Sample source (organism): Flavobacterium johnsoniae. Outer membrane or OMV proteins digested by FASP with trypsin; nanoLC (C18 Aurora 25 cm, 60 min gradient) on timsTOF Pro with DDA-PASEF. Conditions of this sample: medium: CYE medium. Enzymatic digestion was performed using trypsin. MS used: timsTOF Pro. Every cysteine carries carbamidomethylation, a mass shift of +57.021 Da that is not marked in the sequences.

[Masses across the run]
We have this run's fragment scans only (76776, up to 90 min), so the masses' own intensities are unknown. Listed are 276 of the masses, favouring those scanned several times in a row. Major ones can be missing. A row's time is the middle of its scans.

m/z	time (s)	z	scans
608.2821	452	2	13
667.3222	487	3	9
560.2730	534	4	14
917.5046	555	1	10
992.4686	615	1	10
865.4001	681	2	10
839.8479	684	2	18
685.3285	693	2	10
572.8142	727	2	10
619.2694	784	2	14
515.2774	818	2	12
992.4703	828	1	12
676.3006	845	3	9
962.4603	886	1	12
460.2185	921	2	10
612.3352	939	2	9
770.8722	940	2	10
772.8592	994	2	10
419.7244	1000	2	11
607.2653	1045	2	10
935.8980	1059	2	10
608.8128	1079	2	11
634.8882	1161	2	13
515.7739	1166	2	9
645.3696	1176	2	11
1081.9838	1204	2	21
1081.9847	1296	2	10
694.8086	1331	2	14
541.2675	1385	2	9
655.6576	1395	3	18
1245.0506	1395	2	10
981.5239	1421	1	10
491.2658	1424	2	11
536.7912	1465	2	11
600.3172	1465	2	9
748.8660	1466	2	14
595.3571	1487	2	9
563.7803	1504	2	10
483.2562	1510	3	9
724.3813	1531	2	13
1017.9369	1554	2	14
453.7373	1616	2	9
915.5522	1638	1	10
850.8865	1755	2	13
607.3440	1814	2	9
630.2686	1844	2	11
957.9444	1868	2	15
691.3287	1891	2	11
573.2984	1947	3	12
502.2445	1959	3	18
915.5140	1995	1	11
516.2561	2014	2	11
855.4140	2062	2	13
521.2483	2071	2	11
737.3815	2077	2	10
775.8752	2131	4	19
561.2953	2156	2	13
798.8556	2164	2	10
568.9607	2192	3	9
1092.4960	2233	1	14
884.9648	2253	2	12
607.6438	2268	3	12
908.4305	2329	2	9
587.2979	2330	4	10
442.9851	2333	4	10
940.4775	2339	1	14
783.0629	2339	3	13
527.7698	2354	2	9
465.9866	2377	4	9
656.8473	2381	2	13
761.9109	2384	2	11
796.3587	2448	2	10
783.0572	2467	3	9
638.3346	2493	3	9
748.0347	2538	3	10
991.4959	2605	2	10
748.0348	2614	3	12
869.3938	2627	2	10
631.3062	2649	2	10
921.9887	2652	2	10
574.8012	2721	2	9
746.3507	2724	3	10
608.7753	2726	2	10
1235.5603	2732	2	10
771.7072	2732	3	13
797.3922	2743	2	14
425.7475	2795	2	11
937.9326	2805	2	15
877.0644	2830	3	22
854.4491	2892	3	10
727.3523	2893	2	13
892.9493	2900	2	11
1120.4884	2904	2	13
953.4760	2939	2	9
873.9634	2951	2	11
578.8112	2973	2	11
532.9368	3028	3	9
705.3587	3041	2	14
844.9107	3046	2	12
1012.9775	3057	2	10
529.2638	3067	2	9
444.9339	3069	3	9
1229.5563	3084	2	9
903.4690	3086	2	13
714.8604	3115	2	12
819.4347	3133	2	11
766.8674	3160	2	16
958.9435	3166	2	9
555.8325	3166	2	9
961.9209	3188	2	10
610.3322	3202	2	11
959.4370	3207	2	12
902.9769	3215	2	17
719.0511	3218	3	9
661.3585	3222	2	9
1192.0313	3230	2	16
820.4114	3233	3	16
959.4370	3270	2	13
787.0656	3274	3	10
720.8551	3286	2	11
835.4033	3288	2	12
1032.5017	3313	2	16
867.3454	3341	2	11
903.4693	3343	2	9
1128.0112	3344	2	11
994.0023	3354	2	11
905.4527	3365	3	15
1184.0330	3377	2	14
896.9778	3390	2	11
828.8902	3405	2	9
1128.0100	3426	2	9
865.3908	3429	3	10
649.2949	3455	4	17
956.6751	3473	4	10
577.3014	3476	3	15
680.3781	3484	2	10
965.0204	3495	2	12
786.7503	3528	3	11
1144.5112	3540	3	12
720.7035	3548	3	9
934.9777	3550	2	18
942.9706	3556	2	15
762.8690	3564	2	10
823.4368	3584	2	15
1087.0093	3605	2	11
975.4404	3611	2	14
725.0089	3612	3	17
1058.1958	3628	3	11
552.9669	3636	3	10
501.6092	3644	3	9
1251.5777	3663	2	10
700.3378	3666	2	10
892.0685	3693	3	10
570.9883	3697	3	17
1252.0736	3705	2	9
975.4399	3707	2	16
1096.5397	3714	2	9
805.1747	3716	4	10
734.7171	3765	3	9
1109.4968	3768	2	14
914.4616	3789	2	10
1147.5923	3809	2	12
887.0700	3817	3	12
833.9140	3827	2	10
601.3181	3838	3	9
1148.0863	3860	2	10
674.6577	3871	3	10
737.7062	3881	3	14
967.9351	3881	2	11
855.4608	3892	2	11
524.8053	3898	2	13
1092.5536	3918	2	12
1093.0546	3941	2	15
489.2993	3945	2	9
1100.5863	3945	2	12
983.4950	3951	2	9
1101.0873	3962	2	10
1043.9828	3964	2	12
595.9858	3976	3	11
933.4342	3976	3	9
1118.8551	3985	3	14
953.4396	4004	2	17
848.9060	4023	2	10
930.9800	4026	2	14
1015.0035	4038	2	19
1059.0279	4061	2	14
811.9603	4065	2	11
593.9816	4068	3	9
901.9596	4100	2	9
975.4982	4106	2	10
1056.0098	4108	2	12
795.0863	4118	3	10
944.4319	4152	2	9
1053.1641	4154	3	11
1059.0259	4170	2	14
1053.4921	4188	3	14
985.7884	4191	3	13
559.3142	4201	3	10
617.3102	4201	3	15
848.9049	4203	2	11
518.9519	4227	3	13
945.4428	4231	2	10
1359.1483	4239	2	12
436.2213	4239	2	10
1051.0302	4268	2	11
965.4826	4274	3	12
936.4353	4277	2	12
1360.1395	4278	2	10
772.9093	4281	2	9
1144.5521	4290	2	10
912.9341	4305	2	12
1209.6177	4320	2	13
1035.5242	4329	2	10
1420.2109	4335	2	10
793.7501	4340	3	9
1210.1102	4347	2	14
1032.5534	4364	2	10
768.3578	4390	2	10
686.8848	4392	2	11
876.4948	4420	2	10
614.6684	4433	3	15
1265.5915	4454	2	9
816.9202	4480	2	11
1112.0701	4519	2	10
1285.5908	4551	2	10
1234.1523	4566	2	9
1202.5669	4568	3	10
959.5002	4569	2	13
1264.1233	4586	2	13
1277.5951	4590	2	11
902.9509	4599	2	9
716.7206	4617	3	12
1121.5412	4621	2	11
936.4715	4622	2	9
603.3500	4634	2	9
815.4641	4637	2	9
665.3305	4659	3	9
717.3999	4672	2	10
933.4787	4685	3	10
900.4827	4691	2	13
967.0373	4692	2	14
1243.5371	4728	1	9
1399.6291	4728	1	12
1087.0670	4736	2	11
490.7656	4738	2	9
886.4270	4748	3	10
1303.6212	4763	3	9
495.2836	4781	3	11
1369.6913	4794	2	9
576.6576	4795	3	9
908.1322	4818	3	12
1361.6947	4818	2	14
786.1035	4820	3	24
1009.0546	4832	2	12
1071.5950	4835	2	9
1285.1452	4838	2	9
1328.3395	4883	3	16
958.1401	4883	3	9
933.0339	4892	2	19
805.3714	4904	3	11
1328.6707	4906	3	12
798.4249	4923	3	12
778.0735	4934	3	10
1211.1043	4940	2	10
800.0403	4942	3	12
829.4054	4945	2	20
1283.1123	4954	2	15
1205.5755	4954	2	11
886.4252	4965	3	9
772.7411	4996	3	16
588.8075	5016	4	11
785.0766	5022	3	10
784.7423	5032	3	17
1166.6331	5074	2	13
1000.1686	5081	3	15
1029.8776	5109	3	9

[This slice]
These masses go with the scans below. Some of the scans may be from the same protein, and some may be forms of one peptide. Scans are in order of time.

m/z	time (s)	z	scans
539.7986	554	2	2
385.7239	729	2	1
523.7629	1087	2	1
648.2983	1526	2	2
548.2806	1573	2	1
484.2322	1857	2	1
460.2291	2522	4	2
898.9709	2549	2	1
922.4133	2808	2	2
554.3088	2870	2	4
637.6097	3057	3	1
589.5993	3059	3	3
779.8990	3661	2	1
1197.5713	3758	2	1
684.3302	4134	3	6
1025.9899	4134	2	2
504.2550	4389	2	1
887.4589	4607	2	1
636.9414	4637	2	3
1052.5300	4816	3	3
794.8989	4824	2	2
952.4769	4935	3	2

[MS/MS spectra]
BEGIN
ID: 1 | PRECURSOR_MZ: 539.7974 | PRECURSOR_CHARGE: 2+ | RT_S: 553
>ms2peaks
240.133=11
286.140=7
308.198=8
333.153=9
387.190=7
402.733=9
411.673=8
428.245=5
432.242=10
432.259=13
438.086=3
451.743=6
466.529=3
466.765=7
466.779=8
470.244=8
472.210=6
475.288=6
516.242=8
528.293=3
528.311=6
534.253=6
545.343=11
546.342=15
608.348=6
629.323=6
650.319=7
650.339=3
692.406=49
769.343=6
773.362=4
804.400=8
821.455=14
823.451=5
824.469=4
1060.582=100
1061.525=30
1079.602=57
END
Proposed sequence: EKEFIKER (confident)
Source protein: Hypothetical lipoprotein (Fjoh_2151, A5FHZ5)
Fragment annotation:
* 692.41 = y5+
* 821.46 = y6+
* 432.26 = y3+
* 240.13 = b2-H2O+
* 545.34 = y4+
* 516.24 = b4-H2O+
* 466.77 = y7-NH3++
* 387.19 = b3+
* 528.31 = y4-NH3+
* 629.32 = b5-H2O+
* 534.25 = b4+

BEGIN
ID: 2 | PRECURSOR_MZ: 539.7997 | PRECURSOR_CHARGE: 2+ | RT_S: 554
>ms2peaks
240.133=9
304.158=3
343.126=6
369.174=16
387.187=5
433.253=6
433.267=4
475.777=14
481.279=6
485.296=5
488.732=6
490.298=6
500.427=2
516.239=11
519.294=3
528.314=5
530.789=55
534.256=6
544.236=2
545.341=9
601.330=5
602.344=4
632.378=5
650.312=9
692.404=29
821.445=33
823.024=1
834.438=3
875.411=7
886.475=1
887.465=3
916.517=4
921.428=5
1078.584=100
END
Same precursor as scan 1 and at about the same time. The peaks in common include that scan's b3+, b4+, y4+, y5+ and y6+.
Proposed sequence: EKEFIKER (confident)
Source protein: Hypothetical lipoprotein (Fjoh_2151, A5FHZ5)
Fragment annotation:
* 1078.58 = prec+
* 530.79 = prec-H2O++
* 821.45 = y6+
* 692.40 = y5+
* 369.17 = b3-H2O+
* 516.24 = b4-H2O+
* 240.13 = b2-H2O+
* 545.34 = y4+
* 534.26 = b4+
* 387.19 = b3+
* 528.31 = y4-NH3+
* 304.16 = y2+
* 887.47 = b7-NH3+
* 886.48 = b7-H2O+

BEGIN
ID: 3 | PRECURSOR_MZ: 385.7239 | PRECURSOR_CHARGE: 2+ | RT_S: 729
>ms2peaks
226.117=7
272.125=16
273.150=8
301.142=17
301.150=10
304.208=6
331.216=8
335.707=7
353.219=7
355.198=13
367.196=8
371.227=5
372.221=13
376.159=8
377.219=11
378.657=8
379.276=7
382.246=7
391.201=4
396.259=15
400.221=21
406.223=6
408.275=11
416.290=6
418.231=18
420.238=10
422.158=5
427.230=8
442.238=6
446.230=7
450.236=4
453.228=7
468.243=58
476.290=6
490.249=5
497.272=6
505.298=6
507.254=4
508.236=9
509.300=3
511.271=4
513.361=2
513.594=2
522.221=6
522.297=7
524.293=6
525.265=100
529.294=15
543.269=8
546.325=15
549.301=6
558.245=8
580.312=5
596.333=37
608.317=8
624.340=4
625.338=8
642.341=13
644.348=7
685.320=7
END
Proposed sequence: [Gln->pyro-Glu]-QIKDGVK (confident)
Source protein: Hypothetical lipoprotein (Fjoh_2151, A5FHZ5)
Fragment annotation:
* 525.27 = b5+
* 468.24 = b4+
* 400.22 = y4-H2O+
* 418.23 = y4+
* 272.13 = int(DGV)
* 546.33 = y5+
* 529.29 = y5-NH3+
* 301.15 = int(KDG)
* 508.24 = b5-NH3+
* 353.22 = b3+
* 226.12 = b4-NH3++
* 497.27 = a5+
* 450.24 = b4-H2O+
* 507.25 = b5-H2O+
* 624.34 = b6+

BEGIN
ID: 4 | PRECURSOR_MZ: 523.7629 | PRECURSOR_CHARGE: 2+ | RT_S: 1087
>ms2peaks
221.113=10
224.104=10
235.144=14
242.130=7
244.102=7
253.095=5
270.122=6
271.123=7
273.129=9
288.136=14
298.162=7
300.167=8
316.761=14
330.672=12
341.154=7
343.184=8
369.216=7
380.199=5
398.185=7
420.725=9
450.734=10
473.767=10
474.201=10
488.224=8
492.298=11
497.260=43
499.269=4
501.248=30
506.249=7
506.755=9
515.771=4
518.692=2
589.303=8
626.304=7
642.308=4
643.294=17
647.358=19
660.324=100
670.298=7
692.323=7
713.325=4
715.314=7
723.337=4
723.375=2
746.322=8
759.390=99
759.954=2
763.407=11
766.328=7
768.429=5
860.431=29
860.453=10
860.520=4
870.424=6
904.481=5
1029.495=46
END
Proposed sequence: WTVYHNAR (confident)
Source protein: Hypothetical lipoprotein (Fjoh_2151, A5FHZ5)
Fragment annotation:
* 660.32 = y5+
* 759.39 = y6+
* 497.26 = y4+
* 501.25 = int(TVYH)
* 860.43 = y7+
* 643.29 = y5-NH3+
* 288.14 = b2+
* 270.12 = b2-H2O+
* 380.20 = y6++

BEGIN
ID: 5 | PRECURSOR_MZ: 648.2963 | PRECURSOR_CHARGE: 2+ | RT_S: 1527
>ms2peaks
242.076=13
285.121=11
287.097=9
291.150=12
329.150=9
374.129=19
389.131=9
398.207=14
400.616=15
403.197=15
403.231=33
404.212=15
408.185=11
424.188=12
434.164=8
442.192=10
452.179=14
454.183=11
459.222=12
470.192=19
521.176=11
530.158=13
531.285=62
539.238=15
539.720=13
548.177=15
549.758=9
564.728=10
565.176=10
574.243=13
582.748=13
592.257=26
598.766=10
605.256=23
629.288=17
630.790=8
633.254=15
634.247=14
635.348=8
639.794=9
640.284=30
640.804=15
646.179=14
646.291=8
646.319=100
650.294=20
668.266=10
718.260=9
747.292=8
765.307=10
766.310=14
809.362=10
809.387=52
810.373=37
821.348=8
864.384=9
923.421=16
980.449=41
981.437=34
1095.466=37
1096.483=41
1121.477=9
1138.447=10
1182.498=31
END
Proposed sequence: LSDGNYDGAIDR (confident)
Source protein: Hypothetical lipoprotein (Fjoh_2151, A5FHZ5)
Fragment annotation:
* 646.32 = y6+
* 531.29 = y5+
* 809.39 = y7+
* 980.45 = y9+
* 1095.47 = y10+
* 403.23 = y3+
* 1182.50 = y11+
* 470.19 = b5-NH3+
* 374.13 = int(SDGN)
* 629.29 = y6-NH3+
* 923.42 = y8+
* 633.25 = b6-NH3+
* 539.24 = y10-H2O++
* 539.72 = y10-NH3++
* 582.75 = y11-H2O++
* 765.31 = b7+
* 287.10 = int(DGN)
* 639.79 = prec-NH3++
* 1121.48 = b11+
* 747.29 = b7-H2O+

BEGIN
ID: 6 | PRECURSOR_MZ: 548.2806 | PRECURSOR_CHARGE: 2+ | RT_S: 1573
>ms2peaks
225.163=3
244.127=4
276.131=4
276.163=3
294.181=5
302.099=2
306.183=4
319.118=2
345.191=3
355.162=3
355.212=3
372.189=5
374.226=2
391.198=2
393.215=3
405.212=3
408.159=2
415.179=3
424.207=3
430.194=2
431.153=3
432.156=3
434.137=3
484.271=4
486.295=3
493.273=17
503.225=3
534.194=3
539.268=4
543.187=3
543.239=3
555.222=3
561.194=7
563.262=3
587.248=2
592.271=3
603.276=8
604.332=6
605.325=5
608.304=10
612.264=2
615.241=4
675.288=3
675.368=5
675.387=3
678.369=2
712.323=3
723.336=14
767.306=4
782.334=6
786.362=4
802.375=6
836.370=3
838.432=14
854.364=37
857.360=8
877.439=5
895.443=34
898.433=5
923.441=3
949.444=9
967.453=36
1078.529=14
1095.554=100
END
Proposed sequence: KLMDDAQFK (confident)
Source protein: Hypothetical lipoprotein (Fjoh_2151, A5FHZ5)
Fragment annotation:
* 1095.55 = prec+
* 854.36 = y7+
* 967.45 = y8+
* 493.27 = y4+
* 723.34 = y6+
* 608.30 = y5+
* 949.44 = b8+
* 603.28 = b5+
* 802.38 = b7+
* 294.18 = y2+
* 539.27 = prec-H2O++
* 405.21 = y3-NH3+
* 225.16 = b2-NH3+
* 355.21 = b3-H2O+
* 836.37 = y7-H2O+
* 302.10 = int(DDA)

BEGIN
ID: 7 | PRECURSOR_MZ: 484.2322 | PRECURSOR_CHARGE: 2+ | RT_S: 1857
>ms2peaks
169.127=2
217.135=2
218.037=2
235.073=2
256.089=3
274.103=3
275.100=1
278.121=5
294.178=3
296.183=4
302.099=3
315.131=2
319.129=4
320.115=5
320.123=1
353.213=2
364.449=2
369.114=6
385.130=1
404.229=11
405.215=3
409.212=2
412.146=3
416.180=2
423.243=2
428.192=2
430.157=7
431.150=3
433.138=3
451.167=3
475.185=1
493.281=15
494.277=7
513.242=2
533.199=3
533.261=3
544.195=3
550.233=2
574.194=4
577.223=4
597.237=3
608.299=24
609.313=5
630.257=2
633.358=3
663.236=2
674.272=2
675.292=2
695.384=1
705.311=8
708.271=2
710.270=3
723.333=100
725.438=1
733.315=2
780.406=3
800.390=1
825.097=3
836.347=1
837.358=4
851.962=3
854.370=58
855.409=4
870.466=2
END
Against scan 6, the neutral mass is about 128.10 Da lighter. Shared peaks include that scan's y2+, y4+, y5+, y6+ and y7+. Shifted by that mass: scan 6's b5+ to 475.19 (b4+ here), b7+ to 674.27 (b6+ here).
Proposed sequence: LMDDAQFK (confident)
Source protein: Hypothetical lipoprotein (Fjoh_2151, A5FHZ5)
Fragment annotation:
* 723.33 = y6+
* 854.37 = y7+
* 608.30 = y5+
* 493.28 = y4+
* 404.23 = y3-H2O+
* 705.31 = y6-H2O+
* 430.16 = int(DDAQ)
* 837.36 = y7-NH3+
* 302.10 = int(DDA)
* 433.14 = int(MDDA)
* 405.22 = y3-NH3+
* 294.18 = y2+
* 315.13 = int(DAQ)
* 217.14 = a2+
* 674.27 = b6+
* 475.19 = b4+
* 836.35 = y7-H2O+

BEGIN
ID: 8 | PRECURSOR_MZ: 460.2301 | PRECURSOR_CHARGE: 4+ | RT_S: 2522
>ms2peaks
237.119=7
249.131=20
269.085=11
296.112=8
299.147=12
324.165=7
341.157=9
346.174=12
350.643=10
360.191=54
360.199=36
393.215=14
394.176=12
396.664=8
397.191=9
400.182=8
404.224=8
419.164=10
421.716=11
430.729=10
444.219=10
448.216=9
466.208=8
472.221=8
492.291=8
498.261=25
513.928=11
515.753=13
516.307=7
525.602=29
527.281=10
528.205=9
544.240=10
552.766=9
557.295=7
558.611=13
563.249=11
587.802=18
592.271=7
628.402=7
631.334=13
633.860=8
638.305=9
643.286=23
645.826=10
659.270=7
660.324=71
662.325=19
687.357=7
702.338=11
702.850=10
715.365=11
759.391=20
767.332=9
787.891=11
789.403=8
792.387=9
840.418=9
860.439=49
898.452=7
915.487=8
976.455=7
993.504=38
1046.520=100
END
Compared with scan 4, this peptide measures about 791.38 Da heavier. Recurring here: scan 4's y5+, y6+ and y7+.
Proposed sequence: TYGLNDKWTVYHNAR (confident)
Source protein: Hypothetical lipoprotein (Fjoh_2151, A5FHZ5)
Fragment annotation:
* 1046.52 = y8+
* 660.32 = y5+
* 860.44 = y7+
* 360.20 = y3+
* 643.29 = y5-NH3+
* 249.13 = y4++
* 759.39 = y6+
* 662.33 = b11-H2O++
* 587.80 = y9++
* 421.72 = y7-H2O++
* 702.34 = y11++
* 430.73 = y7++
* 792.39 = b7+
* 400.18 = int(GLND)
* 237.12 = a2+

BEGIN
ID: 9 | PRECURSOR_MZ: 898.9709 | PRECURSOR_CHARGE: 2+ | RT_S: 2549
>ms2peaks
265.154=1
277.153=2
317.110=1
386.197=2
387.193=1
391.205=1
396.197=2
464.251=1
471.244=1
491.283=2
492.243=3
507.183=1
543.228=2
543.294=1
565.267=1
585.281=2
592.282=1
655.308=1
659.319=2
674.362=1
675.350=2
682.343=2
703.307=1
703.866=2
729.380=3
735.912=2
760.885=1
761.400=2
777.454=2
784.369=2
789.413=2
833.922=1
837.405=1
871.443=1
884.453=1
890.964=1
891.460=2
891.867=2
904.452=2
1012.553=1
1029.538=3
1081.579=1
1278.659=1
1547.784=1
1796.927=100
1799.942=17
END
Proposed sequence: IYNTYLQLNNRQEK (probable)
Source protein: Hypothetical lipoprotein (Fjoh_2151, A5FHZ5)
Fragment annotation:
* 1796.93 = prec+
* 492.24 = b4+
* 1029.54 = y8+
* 277.15 = b2+
* 386.20 = y3-H2O+
* 703.87 = y11++
* 761.40 = b12++
* 760.89 = y12++
* 884.45 = y7-NH3+
* 391.21 = b3+
* 543.29 = y4-NH3+
* 833.92 = y13-NH3++
* 655.31 = b5+
* 464.25 = a4+
* 674.36 = y5+
* 387.19 = y3-NH3+

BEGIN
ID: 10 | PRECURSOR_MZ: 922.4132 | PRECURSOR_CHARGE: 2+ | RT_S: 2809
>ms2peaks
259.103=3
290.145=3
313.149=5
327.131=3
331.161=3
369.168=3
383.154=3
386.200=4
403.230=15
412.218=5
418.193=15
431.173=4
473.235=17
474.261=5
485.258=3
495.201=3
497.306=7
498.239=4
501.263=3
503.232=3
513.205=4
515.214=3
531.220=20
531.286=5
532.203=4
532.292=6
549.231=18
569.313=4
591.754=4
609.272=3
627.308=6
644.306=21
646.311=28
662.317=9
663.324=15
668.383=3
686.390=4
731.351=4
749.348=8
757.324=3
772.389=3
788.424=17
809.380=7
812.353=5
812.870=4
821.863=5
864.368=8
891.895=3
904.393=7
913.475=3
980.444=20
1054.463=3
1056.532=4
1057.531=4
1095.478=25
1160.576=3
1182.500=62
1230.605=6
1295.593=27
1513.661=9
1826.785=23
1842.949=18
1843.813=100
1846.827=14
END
Against scan 5, the neutral mass is about 548.23 Da heavier. The peaks in common include that scan's y3+, y5+, y6+, y7+, y9+, y10+ and y11+.
Proposed sequence: TTQSMLSDGNYDGAIDR (confident)
Source protein: Hypothetical lipoprotein (Fjoh_2151, A5FHZ5)
Fragment annotation:
* 1843.81 = prec+
* 1182.50 = y11+
* 646.31 = y6+
* 1295.59 = y12+
* 1095.48 = y10+
* 644.31 = b6-H2O+
* 531.22 = b5-H2O+
* 980.44 = y9+
* 549.23 = b5+
* 418.19 = b4+
* 403.23 = y3+
* 662.32 = b6+
* 1513.66 = y14+
* 864.37 = b8+
* 749.35 = b7+
* 809.38 = y7+
* 474.26 = y4+
* 313.15 = b3-H2O+
* 812.35 = y15-H2O++
* 531.29 = y5+
* 532.20 = b5-NH3+
* 386.20 = y3-NH3+
* 591.75 = y11++
* 290.15 = y2+
* 331.16 = b3+
* 757.32 = y14++

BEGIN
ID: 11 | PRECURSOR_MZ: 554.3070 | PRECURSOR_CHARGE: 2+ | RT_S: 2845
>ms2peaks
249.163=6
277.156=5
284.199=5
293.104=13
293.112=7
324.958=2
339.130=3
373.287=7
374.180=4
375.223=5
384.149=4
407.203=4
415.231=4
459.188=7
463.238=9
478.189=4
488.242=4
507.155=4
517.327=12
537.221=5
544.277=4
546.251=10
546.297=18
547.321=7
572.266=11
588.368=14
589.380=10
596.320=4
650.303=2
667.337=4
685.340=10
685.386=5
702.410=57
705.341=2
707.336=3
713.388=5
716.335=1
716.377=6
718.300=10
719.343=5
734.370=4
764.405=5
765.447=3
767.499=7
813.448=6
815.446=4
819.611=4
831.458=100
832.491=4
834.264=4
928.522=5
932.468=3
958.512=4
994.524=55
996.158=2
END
Proposed sequence: LYENASGLLK (confident)
Source protein: Hypothetical lipoprotein (Fjoh_2151, A5FHZ5)
Fragment annotation:
* 831.46 = y8+
* 702.41 = y7+
* 994.52 = y9+
* 588.37 = y6+
* 517.33 = y5+
* 718.30 = b7-NH3+
* 293.11 = int(YE)
* 373.29 = y3+
* 249.16 = a2+
* 813.45 = y8-H2O+
* 685.39 = y7-NH3+
* 277.16 = b2+
* 284.20 = int(GLL)

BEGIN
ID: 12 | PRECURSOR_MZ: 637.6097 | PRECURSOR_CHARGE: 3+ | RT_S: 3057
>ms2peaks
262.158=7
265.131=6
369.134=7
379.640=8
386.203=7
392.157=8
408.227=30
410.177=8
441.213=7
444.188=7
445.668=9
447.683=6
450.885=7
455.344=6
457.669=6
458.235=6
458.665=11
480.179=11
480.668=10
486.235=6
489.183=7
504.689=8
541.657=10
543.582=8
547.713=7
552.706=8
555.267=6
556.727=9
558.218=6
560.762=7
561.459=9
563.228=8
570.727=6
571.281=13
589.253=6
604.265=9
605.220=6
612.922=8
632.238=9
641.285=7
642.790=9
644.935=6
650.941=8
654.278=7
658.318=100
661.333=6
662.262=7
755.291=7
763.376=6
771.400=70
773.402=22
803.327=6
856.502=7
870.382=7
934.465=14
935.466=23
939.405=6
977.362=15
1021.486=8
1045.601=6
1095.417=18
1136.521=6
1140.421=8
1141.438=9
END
Proposed sequence: GDKNACEDSYISYFNK (confident)
Source protein: Hypothetical lipoprotein (Fjoh_2151, A5FHZ5)
Fragment annotation:
* 658.32 = y5+
* 771.40 = y6+
* 408.23 = y3+
* 977.36 = b9+
* 934.47 = y7+
* 571.28 = y4+
* 480.18 = b9-H2O++
* 480.67 = b9-NH3++
* 445.67 = b8++
* 1140.42 = b10+
* 1021.49 = y8+
* 379.64 = b7-NH3++
* 386.20 = y6++
* 641.29 = y5-NH3+
* 489.18 = b9++
* 662.26 = b12-NH3++
* 1136.52 = y9+
* 458.24 = a5+
* 486.24 = b5+

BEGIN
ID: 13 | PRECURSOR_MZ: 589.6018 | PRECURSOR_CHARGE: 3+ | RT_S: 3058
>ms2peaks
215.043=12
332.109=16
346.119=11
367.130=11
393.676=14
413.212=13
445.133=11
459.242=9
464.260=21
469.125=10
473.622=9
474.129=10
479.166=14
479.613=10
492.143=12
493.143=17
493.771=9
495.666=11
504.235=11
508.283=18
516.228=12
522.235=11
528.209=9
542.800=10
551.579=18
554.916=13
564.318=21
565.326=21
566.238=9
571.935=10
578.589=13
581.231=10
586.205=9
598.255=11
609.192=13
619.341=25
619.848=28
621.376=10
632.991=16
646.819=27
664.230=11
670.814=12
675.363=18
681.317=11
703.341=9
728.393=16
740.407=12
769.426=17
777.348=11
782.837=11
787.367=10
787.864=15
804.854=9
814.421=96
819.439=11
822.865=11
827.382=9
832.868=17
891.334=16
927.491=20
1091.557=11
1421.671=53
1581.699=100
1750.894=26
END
Proposed sequence: NACEDSYISYFNKR (probable)
Source protein: Hypothetical lipoprotein (Fjoh_2151, A5FHZ5)
Fragment annotation:
* 1581.70 = y12+
* 814.42 = y6+
* 1421.67 = y11+
* 646.82 = y10++
* 464.26 = y7++
* 564.32 = y4+
* 927.49 = y7+
* 332.11 = int(EDS)
* 492.14 = int(CEDS)
* 782.84 = y12-NH3++
* 346.12 = b3+

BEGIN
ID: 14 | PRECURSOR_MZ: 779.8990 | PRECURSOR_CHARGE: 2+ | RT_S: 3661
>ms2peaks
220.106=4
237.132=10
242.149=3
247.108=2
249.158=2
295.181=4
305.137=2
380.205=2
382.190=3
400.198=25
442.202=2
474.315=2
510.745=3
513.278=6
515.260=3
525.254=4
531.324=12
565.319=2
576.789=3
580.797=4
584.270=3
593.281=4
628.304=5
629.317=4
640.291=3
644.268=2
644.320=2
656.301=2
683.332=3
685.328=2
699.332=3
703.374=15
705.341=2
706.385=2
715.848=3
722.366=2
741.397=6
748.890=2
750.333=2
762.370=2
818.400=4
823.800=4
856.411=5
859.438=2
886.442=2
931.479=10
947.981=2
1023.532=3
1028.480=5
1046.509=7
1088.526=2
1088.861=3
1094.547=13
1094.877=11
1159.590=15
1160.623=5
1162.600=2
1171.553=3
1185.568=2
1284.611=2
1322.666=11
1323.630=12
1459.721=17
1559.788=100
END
Proposed sequence: no peptide assigned

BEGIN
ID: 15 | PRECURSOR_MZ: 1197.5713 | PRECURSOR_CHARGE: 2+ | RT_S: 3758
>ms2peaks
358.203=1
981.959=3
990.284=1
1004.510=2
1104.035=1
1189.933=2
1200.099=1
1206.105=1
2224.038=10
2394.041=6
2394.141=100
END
Proposed sequence: AVPFPNNEQMVYDTGEDLKAR (possible)
Source protein: Hypothetical lipoprotein (Fjoh_2151, A5FHZ5), if the peptide is right
Fragment annotation:
* 2394.14 = prec+
* 2224.04 = y19+
* 981.96 = y17-NH3++
* 1004.51 = y9+

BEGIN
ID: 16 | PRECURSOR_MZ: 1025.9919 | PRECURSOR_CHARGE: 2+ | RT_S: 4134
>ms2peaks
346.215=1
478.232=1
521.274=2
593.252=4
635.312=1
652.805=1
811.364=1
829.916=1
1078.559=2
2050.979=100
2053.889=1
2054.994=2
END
Proposed sequence: KAYDDFAYLESINPNYK (probable)
Source protein: Hypothetical lipoprotein (Fjoh_2151, A5FHZ5)
Fragment annotation:
* 2050.98 = prec+
* 593.25 = b5+
* 521.27 = y4+
* 811.36 = b7+
* 635.31 = y5+
* 478.23 = b4+

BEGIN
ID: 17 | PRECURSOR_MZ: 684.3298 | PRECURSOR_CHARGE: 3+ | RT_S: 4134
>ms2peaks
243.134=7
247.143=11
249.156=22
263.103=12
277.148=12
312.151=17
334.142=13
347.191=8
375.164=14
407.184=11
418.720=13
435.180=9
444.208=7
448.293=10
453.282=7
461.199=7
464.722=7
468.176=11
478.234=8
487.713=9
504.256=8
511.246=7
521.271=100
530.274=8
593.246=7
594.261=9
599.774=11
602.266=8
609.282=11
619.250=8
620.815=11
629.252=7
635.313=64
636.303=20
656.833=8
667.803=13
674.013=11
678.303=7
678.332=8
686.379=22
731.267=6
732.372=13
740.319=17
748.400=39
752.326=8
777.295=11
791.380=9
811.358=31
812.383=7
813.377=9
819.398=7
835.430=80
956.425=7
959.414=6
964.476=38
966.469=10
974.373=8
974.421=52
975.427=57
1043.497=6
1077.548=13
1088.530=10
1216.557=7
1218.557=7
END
Same neutral mass as scan 16, in a different charge state and at about the same time. Recurring here: scan 16's b4+, b5+, b7+, y4+ and y5+.
Proposed sequence: KAYDDFAYLESINPNYK (confident)
Source protein: Hypothetical lipoprotein (Fjoh_2151, A5FHZ5)
Fragment annotation:
* 521.27 = y4+
* 835.43 = y7+
* 635.31 = y5+
* 975.43 = b8+ isotope
* 974.42 = b8+
* 748.40 = y6+
* 964.48 = y8+
* 811.36 = b7+
* 740.32 = b6+
* 375.16 = int(PNY)
* 334.14 = int(DFA)
* 1077.55 = y9+
* 263.10 = int(DF)
* 599.77 = b10-H2O++
* 620.82 = y10++
* 487.71 = b8++
* 678.33 = prec-H2O+++
* 530.27 = y9-H2O++
* 478.23 = b4+
* 444.21 = int(ESIN)
* 243.13 = int(LE)
* 956.43 = b8-H2O+
* 461.20 = b4-NH3+
* 593.25 = b5+
* 1216.56 = b10+

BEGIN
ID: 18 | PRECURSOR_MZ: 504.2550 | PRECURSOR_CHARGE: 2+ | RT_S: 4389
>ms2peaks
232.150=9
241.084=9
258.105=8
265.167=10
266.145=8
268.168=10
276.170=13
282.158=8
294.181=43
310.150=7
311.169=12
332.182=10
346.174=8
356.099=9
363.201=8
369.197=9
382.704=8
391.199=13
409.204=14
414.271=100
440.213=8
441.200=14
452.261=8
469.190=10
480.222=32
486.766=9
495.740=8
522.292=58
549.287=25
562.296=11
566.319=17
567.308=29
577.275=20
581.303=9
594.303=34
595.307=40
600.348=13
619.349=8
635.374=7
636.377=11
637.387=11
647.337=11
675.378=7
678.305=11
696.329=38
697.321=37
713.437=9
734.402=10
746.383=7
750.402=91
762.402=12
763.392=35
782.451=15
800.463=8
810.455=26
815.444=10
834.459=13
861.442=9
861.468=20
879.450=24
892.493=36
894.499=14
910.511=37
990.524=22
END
Proposed sequence: QEDLLDFK (confident)
Source protein: Hypothetical lipoprotein (Fjoh_2151, A5FHZ5)
Fragment annotation:
* 750.40 = y6+
* 522.29 = y4+
* 294.18 = y2+
* 696.33 = b6-H2O+
* 879.45 = y7+
* 409.20 = y3+
* 391.20 = y3-H2O+
* 276.17 = y2-H2O+
* 469.19 = b4-NH3+
* 861.44 = y7-H2O+
* 581.30 = b5-H2O+
* 241.08 = b2-NH3+
* 495.74 = prec-NH3++
* 258.11 = b2+
* 635.37 = y5+

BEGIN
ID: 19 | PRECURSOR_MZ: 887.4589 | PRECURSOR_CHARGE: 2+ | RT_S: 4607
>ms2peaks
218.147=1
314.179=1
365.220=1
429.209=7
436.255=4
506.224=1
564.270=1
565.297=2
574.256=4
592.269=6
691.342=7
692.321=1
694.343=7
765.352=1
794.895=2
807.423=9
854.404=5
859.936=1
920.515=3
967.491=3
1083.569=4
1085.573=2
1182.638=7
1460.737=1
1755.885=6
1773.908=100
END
Proposed sequence: GKQDYVYLLEEAFAK (confident)
Source protein: Hypothetical lipoprotein (Fjoh_2151, A5FHZ5)
Fragment annotation:
* 1773.91 = prec+
* 807.42 = y7+
* 691.34 = b6+
* 1182.64 = y10+
* 429.21 = b4+
* 694.34 = y6+
* 592.27 = b5+
* 854.40 = b7+
* 1083.57 = y9+
* 436.26 = y4+
* 574.26 = b5-H2O+
* 920.52 = y8+
* 967.49 = b8+
* 565.30 = y5+
* 794.90 = y13++
* 314.18 = b3+
* 1460.74 = y12+
* 506.22 = int(QDYV)
* 218.15 = y2+
* 365.22 = y3+

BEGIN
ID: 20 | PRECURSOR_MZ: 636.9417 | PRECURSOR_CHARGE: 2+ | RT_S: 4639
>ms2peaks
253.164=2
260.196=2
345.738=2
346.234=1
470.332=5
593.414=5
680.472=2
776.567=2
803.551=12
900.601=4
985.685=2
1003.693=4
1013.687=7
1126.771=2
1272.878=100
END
Proposed sequence: IRPLLPLPLLK (confident)
Source protein: Hypothetical lipoprotein (Fjoh_2151, A5FHZ5)
Fragment annotation:
* 1272.88 = prec+
* 803.55 = b7+
* 1013.69 = b9+
* 470.33 = y4+
* 593.41 = b5+
* 900.60 = b8+
* 1003.69 = y9+
* 260.20 = y2+
* 1126.77 = b10+
* 680.47 = y6+
* 345.74 = b6++
* 253.16 = b2-NH3+

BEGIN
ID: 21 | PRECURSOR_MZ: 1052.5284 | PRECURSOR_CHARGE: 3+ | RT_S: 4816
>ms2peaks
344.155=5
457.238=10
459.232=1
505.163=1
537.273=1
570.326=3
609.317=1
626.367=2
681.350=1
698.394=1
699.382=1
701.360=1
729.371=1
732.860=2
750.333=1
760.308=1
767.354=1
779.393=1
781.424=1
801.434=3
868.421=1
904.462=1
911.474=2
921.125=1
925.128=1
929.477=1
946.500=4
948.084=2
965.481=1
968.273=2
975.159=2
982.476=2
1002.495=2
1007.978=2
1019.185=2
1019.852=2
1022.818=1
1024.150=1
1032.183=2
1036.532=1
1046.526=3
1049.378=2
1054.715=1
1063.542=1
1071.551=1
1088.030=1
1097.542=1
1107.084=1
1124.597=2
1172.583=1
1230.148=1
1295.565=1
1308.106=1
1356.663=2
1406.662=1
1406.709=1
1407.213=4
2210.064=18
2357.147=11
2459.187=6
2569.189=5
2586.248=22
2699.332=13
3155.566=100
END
Proposed sequence: TNQLIQTFPVSSEFVFENIYSTYKGDK (probable)
Source protein: Hypothetical lipoprotein (Fjoh_2151, A5FHZ5)
Fragment annotation:
* 3155.57 = prec+
* 2586.25 = y22+
* 2210.06 = y19+
* 2699.33 = y23+
* 2357.15 = y20+
* 457.24 = b4+
* 2569.19 = y22-NH3+
* 344.16 = b3+
* 946.50 = b8+
* 1046.53 = prec-H2O+++
* 570.33 = b5+
* 1124.60 = b10-H2O+
* 732.86 = y12++
* 929.48 = b8-NH3+
* 1406.71 = y24++
* 781.42 = b7-H2O+
* 681.35 = b6-NH3+
* 698.39 = b6+

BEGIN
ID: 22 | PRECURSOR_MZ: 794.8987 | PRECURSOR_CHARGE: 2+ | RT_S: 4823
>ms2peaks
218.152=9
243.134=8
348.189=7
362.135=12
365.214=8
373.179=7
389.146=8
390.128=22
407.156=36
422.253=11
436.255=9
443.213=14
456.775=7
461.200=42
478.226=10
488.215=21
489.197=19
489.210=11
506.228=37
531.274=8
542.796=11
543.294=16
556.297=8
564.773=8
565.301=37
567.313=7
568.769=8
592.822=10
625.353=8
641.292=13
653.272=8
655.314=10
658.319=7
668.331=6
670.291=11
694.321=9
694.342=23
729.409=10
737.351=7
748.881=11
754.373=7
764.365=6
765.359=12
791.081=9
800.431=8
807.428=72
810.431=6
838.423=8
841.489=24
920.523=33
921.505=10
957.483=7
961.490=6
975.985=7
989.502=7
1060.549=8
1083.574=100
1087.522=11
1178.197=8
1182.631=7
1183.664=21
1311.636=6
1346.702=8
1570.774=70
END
Compared with scan 19, the neutral mass is about 185.12 Da lighter. Shared peaks include that scan's y3+, y4+, y5+, y6+, y7+, y8+, y9+ and y10+. Moved by the same mass: scan 19's b5+ to 407.16 (b3+ here), b6+ to 506.23 (b4+ here).
Proposed sequence: QDYVYLLEEAFAK (confident)
Source protein: Hypothetical lipoprotein (Fjoh_2151, A5FHZ5)
Fragment annotation:
* 1083.57 = y9+
* 807.43 = y7+
* 506.23 = b4+
* 565.30 = y5+
* 407.16 = b3+
* 920.52 = y8+
* 694.34 = y6+
* 390.13 = b3-NH3+
* 488.22 = b4-H2O+
* 489.20 = b4-NH3+
* 443.21 = int(LEEA)
* 765.36 = b6-NH3+
* 218.15 = y2+
* 436.26 = y4+
* 243.13 = int(LE)
* 389.15 = b3-H2O+
* 365.21 = y3+
* 348.19 = y3-NH3+
* 1182.63 = y10+
* 764.37 = b6-H2O+

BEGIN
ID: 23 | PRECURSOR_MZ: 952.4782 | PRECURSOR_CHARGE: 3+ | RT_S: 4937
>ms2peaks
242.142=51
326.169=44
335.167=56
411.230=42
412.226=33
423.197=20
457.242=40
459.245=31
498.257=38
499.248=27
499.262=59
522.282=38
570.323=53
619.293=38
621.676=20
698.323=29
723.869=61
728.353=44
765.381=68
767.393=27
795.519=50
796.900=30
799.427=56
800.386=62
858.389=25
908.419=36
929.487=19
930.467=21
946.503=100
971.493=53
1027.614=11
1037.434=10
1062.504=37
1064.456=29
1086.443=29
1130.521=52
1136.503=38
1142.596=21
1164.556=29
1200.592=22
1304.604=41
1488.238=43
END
Relative to scan 21, the neutral mass is about 300.15 Da lighter. Shared peaks include that scan's b4+, b5+ and b8+.
Proposed sequence: TNQLIQTFPVSSEFVFENIYSTYK (probable)
Source protein: Hypothetical lipoprotein (Fjoh_2151, A5FHZ5)
Fragment annotation:
* 946.50 = b8+
* 799.43 = b7+
* 570.32 = b5+
* 411.23 = y3+
* 457.24 = b4+
* 498.26 = y4+
* 1164.56 = y9+
* 929.49 = b8-NH3+

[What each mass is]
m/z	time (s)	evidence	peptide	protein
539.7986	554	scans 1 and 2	EKEFIKER	Hypothetical lipoprotein (A5FHZ5)
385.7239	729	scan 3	[Gln->pyro-Glu]-QIKDGVK	Hypothetical lipoprotein (A5FHZ5)
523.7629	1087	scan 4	WTVYHNAR	Hypothetical lipoprotein (A5FHZ5)
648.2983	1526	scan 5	LSDGNYDGAIDR	Hypothetical lipoprotein (A5FHZ5)
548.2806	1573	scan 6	KLMDDAQFK	Hypothetical lipoprotein (A5FHZ5)
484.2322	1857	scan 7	LMDDAQFK	Hypothetical lipoprotein (A5FHZ5)
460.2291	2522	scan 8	TYGLNDKWTVYHNAR	Hypothetical lipoprotein (A5FHZ5)
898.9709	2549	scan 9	IYNTYLQLNNRQEK	Hypothetical lipoprotein (A5FHZ5)
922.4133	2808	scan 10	TTQSMLSDGNYDGAIDR	Hypothetical lipoprotein (A5FHZ5)
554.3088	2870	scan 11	LYENASGLLK	Hypothetical lipoprotein (A5FHZ5)
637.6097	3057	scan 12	GDKNACEDSYISYFNK	Hypothetical lipoprotein (A5FHZ5)
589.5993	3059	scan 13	NACEDSYISYFNKR	Hypothetical lipoprotein (A5FHZ5)
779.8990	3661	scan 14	unlabelled	-
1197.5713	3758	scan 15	AVPFPNNEQMVYDTGEDLKAR (uncertain)	Hypothetical lipoprotein (A5FHZ5), if the peptide is right
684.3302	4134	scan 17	KAYDDFAYLESINPNYK	Hypothetical lipoprotein (A5FHZ5)
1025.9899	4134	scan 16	KAYDDFAYLESINPNYK	Hypothetical lipoprotein (A5FHZ5)
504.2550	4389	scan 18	QEDLLDFK	Hypothetical lipoprotein (A5FHZ5)
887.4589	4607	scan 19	GKQDYVYLLEEAFAK	Hypothetical lipoprotein (A5FHZ5)
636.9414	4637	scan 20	IRPLLPLPLLK	Hypothetical lipoprotein (A5FHZ5)
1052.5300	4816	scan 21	TNQLIQTFPVSSEFVFENIYSTYKGDK	Hypothetical lipoprotein (A5FHZ5)
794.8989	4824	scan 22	QDYVYLLEEAFAK	Hypothetical lipoprotein (A5FHZ5)
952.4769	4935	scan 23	TNQLIQTFPVSSEFVFENIYSTYK	Hypothetical lipoprotein (A5FHZ5)

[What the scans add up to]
- Scans 1, 2, 3, 4, 5, 6, 7, 8, 9, 10, 11, 12, 13, 16, 17, 18, 19, 20, 21, 22 and 23: 19 peptides of Hypothetical lipoprotein (Fjoh_2151, A5FHZ5). These scans cover residues 22-38, 51-65, 89-113, 140-149, 158-174, 178-186, 208-230, 256-270 and 322-362 of its 395 residues. Scan 15 may belong here too.